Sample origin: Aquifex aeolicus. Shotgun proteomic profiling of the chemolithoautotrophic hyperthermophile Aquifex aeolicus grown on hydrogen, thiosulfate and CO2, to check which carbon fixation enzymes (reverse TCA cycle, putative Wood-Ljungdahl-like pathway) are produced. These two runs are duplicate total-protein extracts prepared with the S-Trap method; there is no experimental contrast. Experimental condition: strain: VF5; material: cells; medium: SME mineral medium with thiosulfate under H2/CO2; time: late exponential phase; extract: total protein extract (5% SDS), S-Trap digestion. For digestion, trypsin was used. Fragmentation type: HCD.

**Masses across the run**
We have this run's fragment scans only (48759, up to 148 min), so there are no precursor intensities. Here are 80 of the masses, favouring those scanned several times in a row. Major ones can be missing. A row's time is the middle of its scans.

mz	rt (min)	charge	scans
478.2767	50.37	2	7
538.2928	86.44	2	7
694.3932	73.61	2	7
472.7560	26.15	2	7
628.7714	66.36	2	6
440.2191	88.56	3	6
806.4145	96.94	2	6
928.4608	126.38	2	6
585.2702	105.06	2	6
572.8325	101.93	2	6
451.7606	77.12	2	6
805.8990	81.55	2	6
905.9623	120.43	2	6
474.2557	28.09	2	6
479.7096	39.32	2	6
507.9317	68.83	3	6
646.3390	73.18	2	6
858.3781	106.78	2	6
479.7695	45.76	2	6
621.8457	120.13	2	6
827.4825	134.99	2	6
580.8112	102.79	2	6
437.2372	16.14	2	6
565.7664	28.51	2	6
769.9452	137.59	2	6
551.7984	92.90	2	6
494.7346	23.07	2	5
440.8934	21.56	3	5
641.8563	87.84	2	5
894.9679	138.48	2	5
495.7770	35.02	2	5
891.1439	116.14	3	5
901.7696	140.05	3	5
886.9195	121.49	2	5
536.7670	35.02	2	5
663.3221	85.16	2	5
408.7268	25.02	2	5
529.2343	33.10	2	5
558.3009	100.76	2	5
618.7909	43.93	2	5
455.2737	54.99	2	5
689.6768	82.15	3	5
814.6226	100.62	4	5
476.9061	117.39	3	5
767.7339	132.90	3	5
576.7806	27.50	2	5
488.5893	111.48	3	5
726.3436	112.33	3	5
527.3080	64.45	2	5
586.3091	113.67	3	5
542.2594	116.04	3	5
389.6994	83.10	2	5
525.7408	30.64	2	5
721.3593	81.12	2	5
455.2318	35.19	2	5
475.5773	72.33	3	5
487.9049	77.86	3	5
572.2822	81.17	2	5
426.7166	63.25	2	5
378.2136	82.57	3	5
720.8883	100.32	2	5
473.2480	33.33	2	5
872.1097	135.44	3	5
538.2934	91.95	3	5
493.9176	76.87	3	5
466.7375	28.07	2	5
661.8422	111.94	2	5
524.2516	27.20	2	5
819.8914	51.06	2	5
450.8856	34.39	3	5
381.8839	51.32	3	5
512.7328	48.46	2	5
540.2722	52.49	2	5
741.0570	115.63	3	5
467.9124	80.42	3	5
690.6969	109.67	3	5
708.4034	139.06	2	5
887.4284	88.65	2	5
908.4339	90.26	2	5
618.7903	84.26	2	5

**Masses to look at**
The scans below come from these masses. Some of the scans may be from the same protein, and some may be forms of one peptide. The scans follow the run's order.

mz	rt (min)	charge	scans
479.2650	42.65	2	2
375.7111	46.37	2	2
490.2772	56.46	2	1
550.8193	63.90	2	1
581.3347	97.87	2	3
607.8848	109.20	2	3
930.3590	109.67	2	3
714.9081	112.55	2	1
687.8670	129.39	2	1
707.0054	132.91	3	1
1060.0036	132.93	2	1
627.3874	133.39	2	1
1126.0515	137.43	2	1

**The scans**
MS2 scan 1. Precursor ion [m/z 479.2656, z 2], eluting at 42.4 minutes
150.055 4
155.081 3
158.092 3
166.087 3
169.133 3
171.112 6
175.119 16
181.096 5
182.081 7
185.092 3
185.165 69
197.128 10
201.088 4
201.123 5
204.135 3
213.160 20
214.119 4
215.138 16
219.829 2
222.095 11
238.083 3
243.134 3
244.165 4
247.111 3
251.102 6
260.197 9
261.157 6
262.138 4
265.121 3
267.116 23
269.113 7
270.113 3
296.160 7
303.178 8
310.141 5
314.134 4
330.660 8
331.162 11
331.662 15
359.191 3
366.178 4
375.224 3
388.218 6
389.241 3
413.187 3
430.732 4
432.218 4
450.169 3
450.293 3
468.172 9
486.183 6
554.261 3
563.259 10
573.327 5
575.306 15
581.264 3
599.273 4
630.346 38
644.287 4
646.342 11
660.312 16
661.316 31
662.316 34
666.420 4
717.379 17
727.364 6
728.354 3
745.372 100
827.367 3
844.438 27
Potential peptides:
1. IVDGPSEIK, probability 99%
Fragment ions:
260.197,y2
389.241,y3
573.327,y5
630.346,y6
745.372,y7
844.438,y8
213.160,b2
727.364,y7-H2O
185.165,a2
314.134,internal-PSE

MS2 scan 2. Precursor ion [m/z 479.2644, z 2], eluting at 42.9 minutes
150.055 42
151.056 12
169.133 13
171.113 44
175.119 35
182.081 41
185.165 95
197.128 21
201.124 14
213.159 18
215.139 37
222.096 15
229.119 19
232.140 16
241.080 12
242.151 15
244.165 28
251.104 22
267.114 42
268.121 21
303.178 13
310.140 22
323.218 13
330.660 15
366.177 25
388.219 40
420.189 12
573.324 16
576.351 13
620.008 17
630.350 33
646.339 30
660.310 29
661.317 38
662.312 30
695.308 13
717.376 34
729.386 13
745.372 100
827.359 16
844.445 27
Same precursor as scan 1. Recurring here: that scan's b2, y5, y6, y7 and y8.
Potential peptides:
1. IVDGPSEIK, probability 95%
Fragment ions:
573.324,y5
630.350,y6
745.372,y7
844.445,y8
213.159,b2
185.165,a2

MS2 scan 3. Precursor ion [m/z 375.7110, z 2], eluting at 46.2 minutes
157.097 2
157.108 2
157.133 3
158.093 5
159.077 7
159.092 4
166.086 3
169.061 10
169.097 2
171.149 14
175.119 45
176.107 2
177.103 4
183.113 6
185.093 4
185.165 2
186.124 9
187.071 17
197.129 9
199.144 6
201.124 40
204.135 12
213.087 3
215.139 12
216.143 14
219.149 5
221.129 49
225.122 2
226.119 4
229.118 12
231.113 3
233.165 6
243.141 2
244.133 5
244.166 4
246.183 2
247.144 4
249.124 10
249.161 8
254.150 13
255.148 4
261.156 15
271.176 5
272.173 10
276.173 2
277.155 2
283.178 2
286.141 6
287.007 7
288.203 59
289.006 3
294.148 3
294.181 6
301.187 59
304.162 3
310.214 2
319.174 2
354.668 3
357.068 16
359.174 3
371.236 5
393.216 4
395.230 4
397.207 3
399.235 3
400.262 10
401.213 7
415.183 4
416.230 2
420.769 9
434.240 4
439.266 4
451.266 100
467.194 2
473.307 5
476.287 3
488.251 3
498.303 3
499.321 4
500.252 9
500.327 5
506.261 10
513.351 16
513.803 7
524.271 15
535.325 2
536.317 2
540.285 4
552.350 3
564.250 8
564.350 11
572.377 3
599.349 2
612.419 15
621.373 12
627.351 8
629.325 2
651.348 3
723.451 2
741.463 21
Potential peptides:
1. EGLPVHV, probability 95%
Fragment ions:
255.148,y2
451.266,y4
564.350,y5
621.373,y6
187.071,b2
397.207,b4
169.061,b2-H2O
159.077,a2

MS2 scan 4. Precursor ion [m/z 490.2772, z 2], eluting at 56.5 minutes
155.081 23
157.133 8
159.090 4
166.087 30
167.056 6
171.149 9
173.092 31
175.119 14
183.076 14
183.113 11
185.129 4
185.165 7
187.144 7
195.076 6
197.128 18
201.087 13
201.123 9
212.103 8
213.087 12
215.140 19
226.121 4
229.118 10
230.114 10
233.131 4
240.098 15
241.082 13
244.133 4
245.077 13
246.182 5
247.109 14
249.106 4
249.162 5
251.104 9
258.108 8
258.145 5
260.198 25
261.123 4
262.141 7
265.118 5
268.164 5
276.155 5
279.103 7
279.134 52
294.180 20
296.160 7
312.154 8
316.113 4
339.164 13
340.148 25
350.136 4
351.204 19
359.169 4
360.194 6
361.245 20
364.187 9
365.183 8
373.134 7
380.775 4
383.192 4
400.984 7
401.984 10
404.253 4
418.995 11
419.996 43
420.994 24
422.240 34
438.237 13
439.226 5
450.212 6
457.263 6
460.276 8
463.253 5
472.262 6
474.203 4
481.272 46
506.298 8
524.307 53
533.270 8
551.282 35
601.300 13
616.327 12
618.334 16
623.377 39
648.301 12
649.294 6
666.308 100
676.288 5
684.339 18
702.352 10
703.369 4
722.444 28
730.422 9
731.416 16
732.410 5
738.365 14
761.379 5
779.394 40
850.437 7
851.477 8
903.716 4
Potential peptides:
1. QEVVYTLK, probability 99%
Fragment ions:
260.198,y2
361.245,y3
524.307,y4
623.377,y5
722.444,y6
851.477,y7
258.108,b2
506.298,y4-H2O
240.098,b2-H2O
241.082,b2-NH3
339.164,b3-H2O
340.148,b3-NH3
438.237,b4-H2O
601.300,b5-H2O
702.352,b6-H2O
230.114,a2
481.272,precursor-H2O²⁺
364.187,internal-VYT
463.253,internal-VVYT
Another precursor seems to contribute: EALDEAGFK (2+), giving b2 201.087, y2 294.180, y3 351.204, y4 422.240, y5 551.282, y6 666.308, y7 779.394

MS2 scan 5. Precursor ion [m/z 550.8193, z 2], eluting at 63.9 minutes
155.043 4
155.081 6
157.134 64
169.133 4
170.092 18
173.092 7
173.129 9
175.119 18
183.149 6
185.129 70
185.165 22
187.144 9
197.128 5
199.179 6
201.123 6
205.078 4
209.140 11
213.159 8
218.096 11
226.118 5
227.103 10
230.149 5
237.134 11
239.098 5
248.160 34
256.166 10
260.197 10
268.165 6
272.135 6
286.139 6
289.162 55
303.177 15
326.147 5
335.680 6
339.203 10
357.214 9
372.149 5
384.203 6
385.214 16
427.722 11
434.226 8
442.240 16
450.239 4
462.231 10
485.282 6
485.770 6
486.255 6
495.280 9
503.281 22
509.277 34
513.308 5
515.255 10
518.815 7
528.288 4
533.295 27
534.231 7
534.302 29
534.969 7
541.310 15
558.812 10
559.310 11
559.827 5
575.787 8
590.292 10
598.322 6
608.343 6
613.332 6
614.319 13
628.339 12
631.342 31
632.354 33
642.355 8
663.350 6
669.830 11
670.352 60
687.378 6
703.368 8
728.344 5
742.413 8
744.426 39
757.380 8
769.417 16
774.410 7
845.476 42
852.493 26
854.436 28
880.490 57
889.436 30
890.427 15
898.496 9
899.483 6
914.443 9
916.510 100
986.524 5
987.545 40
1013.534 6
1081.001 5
Potential peptides:
1. LAATLQNEIK, probability 99%
Fragment ions:
260.197,y2
503.281,y4
631.342,y5
744.426,y6
845.476,y7
916.510,y8
987.545,y9
185.129,b2
256.166,b3
357.214,b4
486.255,y4-NH3
613.332,y5-H2O
614.319,y5-NH3
898.496,y8-H2O
899.483,y8-NH3
485.770,y9-NH3²⁺
339.203,b4-H2O
157.134,a2
372.149,internal-QNE
Another precursor seems to contribute: RGEVVEPLHVVGETK (3+), giving y2 248.160, y4 434.226, b4 442.240, y5 533.295, b5 541.310, b6 670.352, y7 769.417, b8 880.490

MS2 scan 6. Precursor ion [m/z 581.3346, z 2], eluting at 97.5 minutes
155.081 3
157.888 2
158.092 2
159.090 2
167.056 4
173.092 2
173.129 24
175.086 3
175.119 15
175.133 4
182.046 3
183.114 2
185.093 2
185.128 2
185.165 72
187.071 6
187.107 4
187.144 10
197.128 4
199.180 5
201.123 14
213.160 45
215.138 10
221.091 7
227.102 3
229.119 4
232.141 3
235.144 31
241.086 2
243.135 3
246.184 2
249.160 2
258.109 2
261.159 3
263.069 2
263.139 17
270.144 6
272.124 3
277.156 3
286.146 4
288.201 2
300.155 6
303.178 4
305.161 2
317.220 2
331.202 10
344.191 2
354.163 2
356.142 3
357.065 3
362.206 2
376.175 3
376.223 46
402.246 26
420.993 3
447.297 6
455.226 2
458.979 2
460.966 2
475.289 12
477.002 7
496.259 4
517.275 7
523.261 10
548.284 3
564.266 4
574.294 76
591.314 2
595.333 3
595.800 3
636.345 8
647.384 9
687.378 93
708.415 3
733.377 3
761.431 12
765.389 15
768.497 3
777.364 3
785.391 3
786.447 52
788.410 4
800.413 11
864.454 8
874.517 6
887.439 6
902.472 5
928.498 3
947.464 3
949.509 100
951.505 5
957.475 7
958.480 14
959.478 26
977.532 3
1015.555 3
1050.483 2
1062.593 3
Potential peptides:
1. VIYVIGDVAGR, probability 99%
Fragment ions:
175.119,y1
232.141,y2
303.178,y3
402.246,y4
517.275,y5
574.294,y6
687.378,y7
344.191,y7²⁺
786.447,y8
949.509,y9
1062.593,y10
213.160,b2
376.223,b3
475.289,b4
158.092,y1-NH3
185.165,a2
447.297,a4
235.144,internal-YV-CO
249.160,internal-IY-CO
263.139,internal-YV
272.124,internal-GDV
277.156,internal-IY

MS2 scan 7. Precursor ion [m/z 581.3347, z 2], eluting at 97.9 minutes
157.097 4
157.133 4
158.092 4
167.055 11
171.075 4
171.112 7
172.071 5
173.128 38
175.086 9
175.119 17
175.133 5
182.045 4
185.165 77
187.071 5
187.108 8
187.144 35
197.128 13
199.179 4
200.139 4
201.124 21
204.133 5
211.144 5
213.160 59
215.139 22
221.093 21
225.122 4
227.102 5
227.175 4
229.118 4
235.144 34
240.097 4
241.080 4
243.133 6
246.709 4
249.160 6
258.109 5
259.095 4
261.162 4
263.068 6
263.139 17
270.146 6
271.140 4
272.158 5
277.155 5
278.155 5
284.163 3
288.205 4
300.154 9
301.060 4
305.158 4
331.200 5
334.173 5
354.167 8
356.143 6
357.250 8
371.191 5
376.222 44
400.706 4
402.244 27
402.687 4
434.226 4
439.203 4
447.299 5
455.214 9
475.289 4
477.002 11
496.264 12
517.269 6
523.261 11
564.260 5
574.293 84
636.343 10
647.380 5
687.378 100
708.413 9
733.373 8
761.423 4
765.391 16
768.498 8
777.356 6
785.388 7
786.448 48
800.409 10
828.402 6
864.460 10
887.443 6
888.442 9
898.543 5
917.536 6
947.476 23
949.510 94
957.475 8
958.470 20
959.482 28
The same precursor as scan 6 and at about the same time. The peaks in common include scan 6's b4, y1, y4, y5, y6, y7, y8 and y9.
Potential peptides:
1. VIYVIGDVAGR, probability 99%
Fragment ions:
175.119,y1
402.244,y4
517.269,y5
574.293,y6
687.378,y7
786.448,y8
949.510,y9
213.160,b2
376.222,b3
475.289,b4
158.092,y1-NH3
185.165,a2
447.299,a4
171.112,internal-IG
235.144,internal-YV-CO
249.160,internal-IY-CO
263.139,internal-YV
277.155,internal-IY

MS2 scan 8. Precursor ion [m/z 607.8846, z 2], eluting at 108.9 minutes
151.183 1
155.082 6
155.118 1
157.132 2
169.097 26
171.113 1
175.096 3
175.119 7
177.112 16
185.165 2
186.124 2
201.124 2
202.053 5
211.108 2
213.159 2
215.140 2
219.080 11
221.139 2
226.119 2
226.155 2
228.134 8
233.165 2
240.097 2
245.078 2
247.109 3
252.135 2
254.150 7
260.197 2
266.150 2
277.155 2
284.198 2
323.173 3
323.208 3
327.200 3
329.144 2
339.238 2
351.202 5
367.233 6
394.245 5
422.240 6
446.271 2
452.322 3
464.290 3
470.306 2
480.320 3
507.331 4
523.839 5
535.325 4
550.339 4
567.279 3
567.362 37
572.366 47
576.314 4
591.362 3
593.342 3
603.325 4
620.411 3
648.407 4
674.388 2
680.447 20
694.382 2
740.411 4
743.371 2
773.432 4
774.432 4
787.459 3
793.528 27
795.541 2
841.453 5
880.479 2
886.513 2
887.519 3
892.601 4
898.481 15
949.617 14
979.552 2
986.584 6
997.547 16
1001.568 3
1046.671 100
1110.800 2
Potential peptides:
1. APPGVILPPVVR, probability 99%
Fragment ions:
175.119,y1
470.306,y4
567.362,y5
680.447,y6
793.528,y7
892.601,y8
949.617,y9
1046.671,y10
523.839,y10²⁺
572.366,y11²⁺
169.097,b2
266.150,b3
323.173,b4
422.240,b5
535.325,b6
648.407,b7
550.339,y5-NH3
394.245,a5
507.331,a6
620.411,a7
155.082,internal-PG
185.165,internal-VI-CO
213.159,internal-VI
252.135,internal-PPG
254.150,internal-PGV
351.202,internal-PPGV
367.233,internal-PGVI
464.290,internal-PPGVI
480.320,internal-PGVIL

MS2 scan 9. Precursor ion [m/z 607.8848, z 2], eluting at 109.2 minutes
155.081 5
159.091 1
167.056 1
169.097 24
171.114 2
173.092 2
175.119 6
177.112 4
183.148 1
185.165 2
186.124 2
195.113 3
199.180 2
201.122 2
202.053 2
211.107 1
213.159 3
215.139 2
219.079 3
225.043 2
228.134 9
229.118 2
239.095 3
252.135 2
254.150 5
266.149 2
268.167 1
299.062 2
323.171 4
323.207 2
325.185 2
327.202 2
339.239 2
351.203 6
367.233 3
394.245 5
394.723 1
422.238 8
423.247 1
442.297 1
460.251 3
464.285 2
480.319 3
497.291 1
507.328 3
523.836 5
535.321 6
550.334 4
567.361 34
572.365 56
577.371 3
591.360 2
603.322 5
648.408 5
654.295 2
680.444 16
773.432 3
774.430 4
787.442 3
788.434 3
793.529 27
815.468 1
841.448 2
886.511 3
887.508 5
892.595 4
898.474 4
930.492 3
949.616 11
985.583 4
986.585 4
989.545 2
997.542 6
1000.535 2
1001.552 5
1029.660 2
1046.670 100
The same precursor as scan 8 and at about the same time. Shared peaks include that scan's y5, y6, y7, y8, y9, y10, y10²⁺ and y11²⁺.
Potential peptides:
1. APPGVILPPVVR, probability 99%
Fragment ions:
175.119,y1
567.361,y5
680.444,y6
793.529,y7
892.595,y8
949.616,y9
1046.670,y10
523.836,y10²⁺
572.365,y11²⁺
169.097,b2
266.149,b3
323.171,b4
422.238,b5
535.321,b6
648.408,b7
550.334,y5-NH3
394.245,a5
507.328,a6
155.081,internal-PG
185.165,internal-VI-CO
195.113,internal-PP
213.159,internal-VI
252.135,internal-PPG
254.150,internal-PGV
351.203,internal-PPGV
367.233,internal-PGVI
464.285,internal-PPGVI
480.319,internal-PGVIL
577.371,internal-PPGVIL

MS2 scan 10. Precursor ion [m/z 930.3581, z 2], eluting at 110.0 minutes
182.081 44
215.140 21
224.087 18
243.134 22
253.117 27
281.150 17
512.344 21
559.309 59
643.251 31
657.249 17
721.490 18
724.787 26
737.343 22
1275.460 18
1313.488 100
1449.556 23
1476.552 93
Potential peptides: unidentified

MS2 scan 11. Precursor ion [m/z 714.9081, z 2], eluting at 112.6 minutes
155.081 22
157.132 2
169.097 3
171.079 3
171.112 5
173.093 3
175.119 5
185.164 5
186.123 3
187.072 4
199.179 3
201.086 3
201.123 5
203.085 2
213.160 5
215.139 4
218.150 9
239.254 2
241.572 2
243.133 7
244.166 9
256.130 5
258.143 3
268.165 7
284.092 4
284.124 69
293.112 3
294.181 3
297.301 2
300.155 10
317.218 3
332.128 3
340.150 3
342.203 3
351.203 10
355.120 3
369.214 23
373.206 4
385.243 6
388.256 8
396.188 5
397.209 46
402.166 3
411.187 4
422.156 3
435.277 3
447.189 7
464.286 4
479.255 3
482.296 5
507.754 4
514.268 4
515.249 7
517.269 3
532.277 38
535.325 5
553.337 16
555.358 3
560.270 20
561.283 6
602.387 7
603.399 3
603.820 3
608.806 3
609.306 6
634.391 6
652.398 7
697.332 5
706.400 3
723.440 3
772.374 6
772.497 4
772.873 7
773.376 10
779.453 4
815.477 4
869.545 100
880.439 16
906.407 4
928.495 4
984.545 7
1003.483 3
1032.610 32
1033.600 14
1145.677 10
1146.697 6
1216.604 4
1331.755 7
Potential peptides:
1. PGELYPAVTIAVAK, probability 99%
Fragment ions:
218.150,y2
317.218,y3
388.256,y4
602.387,y6
772.497,y8
869.545,y9
435.277,y9²⁺
1032.610,y10
1331.755,y13
155.081,b2
284.124,b3
397.209,b4
560.270,b5
201.123,y2-NH3
256.130,a3
369.214,a4
532.277,a5
706.400,precursor-NH3²⁺
169.097,internal-PA
171.112,internal-AV
187.072,internal-GE
215.139,internal-TI
243.133,internal-EL
268.165,internal-PAV
300.155,internal-GEL
385.243,internal-AVTI
482.296,internal-PAVTI
553.337,internal-PAVTIA

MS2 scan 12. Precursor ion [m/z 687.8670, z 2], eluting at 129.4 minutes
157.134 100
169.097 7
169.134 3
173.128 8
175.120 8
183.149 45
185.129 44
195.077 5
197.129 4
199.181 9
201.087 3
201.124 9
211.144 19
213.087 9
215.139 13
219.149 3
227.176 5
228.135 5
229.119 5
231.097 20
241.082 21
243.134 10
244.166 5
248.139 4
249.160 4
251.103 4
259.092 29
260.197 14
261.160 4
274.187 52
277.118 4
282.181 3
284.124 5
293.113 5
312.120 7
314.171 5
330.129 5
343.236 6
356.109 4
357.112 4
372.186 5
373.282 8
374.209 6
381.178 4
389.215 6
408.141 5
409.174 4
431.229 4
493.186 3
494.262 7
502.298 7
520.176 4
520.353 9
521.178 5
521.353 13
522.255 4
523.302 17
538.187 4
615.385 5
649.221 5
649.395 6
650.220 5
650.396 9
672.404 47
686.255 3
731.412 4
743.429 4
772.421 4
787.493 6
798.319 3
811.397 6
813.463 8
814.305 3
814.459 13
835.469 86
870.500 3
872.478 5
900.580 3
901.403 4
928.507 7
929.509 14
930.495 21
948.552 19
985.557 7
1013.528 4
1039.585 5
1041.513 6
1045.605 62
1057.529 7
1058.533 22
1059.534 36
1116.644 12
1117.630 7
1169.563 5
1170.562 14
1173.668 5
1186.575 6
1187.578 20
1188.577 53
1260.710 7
Potential peptides:
1. EEAPIYGILDVR, probability 99%
Fragment ions:
175.120,y1
274.187,y2
389.215,y3
502.298,y4
615.385,y5
672.404,y6
835.469,y7
948.552,y8
1045.605,y9
523.302,y9²⁺
1116.644,y10
259.092,b2
330.129,b3
372.186,y3-NH3
241.082,b2-H2O
312.120,b3-H2O
409.174,b4-H2O
522.255,b5-H2O
231.097,a2
282.181,internal-API
374.209,internal-PIY
431.229,internal-PIYG

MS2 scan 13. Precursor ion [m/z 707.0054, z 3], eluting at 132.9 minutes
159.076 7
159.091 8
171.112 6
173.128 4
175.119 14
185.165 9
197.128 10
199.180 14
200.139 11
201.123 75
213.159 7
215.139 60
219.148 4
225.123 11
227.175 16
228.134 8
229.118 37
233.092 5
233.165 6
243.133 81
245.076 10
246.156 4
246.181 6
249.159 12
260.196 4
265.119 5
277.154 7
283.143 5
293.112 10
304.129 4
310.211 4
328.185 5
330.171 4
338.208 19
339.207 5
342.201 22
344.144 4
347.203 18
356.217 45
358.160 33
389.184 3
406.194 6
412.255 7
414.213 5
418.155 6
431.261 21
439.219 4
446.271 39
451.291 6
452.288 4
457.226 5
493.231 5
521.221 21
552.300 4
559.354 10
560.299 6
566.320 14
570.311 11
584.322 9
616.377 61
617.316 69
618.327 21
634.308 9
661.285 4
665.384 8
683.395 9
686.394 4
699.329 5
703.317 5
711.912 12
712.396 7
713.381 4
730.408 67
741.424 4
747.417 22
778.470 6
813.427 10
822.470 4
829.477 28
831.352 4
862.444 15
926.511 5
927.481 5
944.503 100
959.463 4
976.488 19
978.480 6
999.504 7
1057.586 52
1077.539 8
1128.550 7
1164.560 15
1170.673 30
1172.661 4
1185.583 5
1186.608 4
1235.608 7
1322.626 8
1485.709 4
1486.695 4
Potential peptides:
1. DIEYIYSASTNDMGIVTAR, probability 99%
Fragment ions:
175.119,y1
246.156,y2
347.203,y3
446.271,y4
559.354,y5
616.377,y6
747.417,y7
862.444,y8
976.488,y9
1077.539,y10
1164.560,y11
1235.608,y12
1322.626,y13
1485.709,y14
229.118,b2
358.160,b3
521.221,b4
634.308,b5
959.463,y9-NH3
201.123,a2
493.231,a4
406.194,internal-IEY
418.155,internal-STND
Another precursor seems to contribute: ELLLDVLGEGQVK (2+), giving b2 243.133, y2 246.181, b3 356.217, y4 431.261, y5 560.299, b6 683.395, y7 730.408, y8 829.477, y9 944.503, y10 1057.586, y11 1170.673

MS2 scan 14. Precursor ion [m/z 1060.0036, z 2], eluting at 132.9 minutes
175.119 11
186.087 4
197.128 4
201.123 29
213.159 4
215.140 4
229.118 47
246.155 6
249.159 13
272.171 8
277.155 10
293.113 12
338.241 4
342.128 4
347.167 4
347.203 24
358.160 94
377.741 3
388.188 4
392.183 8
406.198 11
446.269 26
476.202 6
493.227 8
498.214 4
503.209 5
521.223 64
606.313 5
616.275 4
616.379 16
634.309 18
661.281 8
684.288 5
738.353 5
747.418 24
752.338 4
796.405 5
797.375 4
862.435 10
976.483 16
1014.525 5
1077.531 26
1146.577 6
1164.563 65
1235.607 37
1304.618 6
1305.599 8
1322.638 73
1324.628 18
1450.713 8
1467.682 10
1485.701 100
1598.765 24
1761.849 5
The same neutral mass as scan 13, in a different charge state and at about the same time. Shared peaks include scan 13's y7, y8, y9, y10, y11, y12, y13 and y14.
Potential peptides:
1. DIEYIYSASTNDMGIVTAR, probability 99%
Fragment ions:
175.119,y1
246.155,y2
347.203,y3
446.269,y4
616.379,y6
747.418,y7
862.435,y8
976.483,y9
1077.531,y10
1164.563,y11
1235.607,y12
1322.638,y13
1485.701,y14
1598.765,y15
1761.849,y16
229.118,b2
358.160,b3
521.223,b4
634.309,b5
797.375,b6
1304.618,y13-H2O
1305.599,y13-NH3
1467.682,y14-H2O
503.209,b4-H2O
201.123,a2
493.227,a4
606.313,a5
213.159,internal-IV
249.159,internal-YI-CO
277.155,internal-YI
293.113,internal-EY
388.188,internal-IEY-H2O
406.198,internal-IEY

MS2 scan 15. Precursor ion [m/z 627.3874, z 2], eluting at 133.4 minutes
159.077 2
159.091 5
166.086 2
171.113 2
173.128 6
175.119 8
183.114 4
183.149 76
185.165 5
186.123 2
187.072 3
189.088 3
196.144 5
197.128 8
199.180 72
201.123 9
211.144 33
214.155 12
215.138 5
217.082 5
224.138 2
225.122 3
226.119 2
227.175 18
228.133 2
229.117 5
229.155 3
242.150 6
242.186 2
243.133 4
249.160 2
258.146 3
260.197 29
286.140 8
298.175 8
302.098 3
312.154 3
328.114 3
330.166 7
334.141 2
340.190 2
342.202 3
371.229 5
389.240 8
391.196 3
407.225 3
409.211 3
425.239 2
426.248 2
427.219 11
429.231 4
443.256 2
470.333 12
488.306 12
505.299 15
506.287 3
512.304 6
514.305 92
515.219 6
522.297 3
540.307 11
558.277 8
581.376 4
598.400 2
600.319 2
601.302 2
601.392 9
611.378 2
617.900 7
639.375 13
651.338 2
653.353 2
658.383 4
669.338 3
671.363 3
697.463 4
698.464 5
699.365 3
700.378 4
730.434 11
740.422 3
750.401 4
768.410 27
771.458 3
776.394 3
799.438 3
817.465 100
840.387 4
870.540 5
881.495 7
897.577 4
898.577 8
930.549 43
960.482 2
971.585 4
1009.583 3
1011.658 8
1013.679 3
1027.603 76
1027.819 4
Potential peptides:
1. LIPLSELVEIK, probability 99%
Fragment ions:
260.197,y2
389.240,y3
488.306,y4
601.392,y5
730.434,y6
817.465,y7
930.549,y8
1027.603,y9
514.305,y9²⁺
227.175,b2
242.186,y2-H2O
371.229,y3-H2O
1009.583,y9-H2O
505.299,y9-H2O²⁺
199.180,a2
173.128,internal-LS-CO
183.114,internal-LS-H2O
183.149,internal-IP-CO
189.088,internal-SE-CO
201.123,internal-LS
211.144,internal-IP
215.138,internal-EL-CO
217.082,internal-SE
225.122,internal-EL-H2O
229.117,internal-VE
243.133,internal-EL
298.175,internal-PLS
312.154,internal-LSE-H2O
330.166,internal-LSE
342.202,internal-ELV
427.219,internal-PLSE
429.231,internal-SELV
639.375,internal-PLSELV

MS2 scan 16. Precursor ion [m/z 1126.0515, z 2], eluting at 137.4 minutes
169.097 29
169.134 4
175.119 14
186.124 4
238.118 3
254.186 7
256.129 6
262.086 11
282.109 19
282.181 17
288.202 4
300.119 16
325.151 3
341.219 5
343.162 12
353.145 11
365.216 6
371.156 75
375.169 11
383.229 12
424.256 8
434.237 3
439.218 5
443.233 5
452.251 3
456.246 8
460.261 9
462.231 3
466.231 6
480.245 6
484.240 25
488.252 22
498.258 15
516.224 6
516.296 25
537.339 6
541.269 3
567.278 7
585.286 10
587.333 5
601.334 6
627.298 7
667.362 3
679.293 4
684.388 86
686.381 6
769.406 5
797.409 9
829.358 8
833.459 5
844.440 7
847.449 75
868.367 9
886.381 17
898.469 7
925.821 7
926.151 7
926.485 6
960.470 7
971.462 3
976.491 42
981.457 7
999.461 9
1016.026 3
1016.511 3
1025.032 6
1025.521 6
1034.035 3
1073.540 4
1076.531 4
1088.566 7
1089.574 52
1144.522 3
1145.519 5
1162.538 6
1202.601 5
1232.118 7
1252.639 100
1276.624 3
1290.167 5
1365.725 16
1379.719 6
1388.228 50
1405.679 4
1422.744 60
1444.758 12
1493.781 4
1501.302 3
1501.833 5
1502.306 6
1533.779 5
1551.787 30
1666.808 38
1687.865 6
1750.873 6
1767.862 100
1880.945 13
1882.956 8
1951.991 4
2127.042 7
Potential peptides:
1. DSPAITDEGIYLEYPAPMIR, probability 99%
Fragment ions:
175.119,y1
288.202,y2
516.296,y4
587.333,y5
684.388,y6
847.449,y7
976.491,y8
1089.574,y9
1252.639,y10
1365.725,y11
1422.744,y12
1551.787,y13
1666.808,y14
1767.862,y15
1880.945,y16
1951.991,y17
300.119,b3
371.156,b4
484.240,b5
585.286,b6
829.358,b8
886.381,b9
999.461,b10
667.362,y6-NH3
1533.779,y13-H2O
1016.026,y18-H2O²⁺
1016.511,y18-NH3²⁺
282.109,b3-H2O
353.145,b4-H2O
466.231,b5-H2O
567.278,b6-H2O
868.367,b9-H2O
981.457,b10-H2O
1144.522,b11-H2O
343.162,a4
456.246,a5
971.462,a10
169.097,internal-PA
238.118,internal-SPA-H2O
256.129,internal-SPA
282.181,internal-PAI
383.229,internal-PAIT
498.258,internal-PAITD
627.298,internal-PAITDE
1145.519,b11-H2O isotope

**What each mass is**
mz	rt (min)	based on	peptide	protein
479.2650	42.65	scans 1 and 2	IVDGPSEIK	acrD1
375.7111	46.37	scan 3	EGLPVHV	acrD1
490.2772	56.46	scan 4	QEVVYTLK	acrD1
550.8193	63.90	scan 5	LAATLQNEIK	acrD1
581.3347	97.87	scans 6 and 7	VIYVIGDVAGR	acrD1
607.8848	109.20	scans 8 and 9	APPGVILPPVVR	acrD1
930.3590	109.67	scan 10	unknown	-
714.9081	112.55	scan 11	PGELYPAVTIAVAK	acrD1
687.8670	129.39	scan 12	EEAPIYGILDVR	acrD1
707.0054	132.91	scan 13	DIEYIYSASTNDMGIVTAR	acrD1
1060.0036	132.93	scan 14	DIEYIYSASTNDMGIVTAR	acrD1
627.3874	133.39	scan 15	LIPLSELVEIK	acrD1
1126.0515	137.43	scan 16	DSPAITDEGIYLEYPAPMIR	acrD1

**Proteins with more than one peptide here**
- Scans 1, 2, 3, 4, 5, 6, 7, 8, 9, 11, 12, 13, 14, 15 and 16: 11 peptides of Cation efflux system (AcrB/AcrD/AcrF family) (acrD1, O66916). These scans cover residues 80-98, 123-134, 161-170, 265-273, 293-306, 722-741, 757-764, 811-821, 837-859 and 991-997 of its 1082 residues.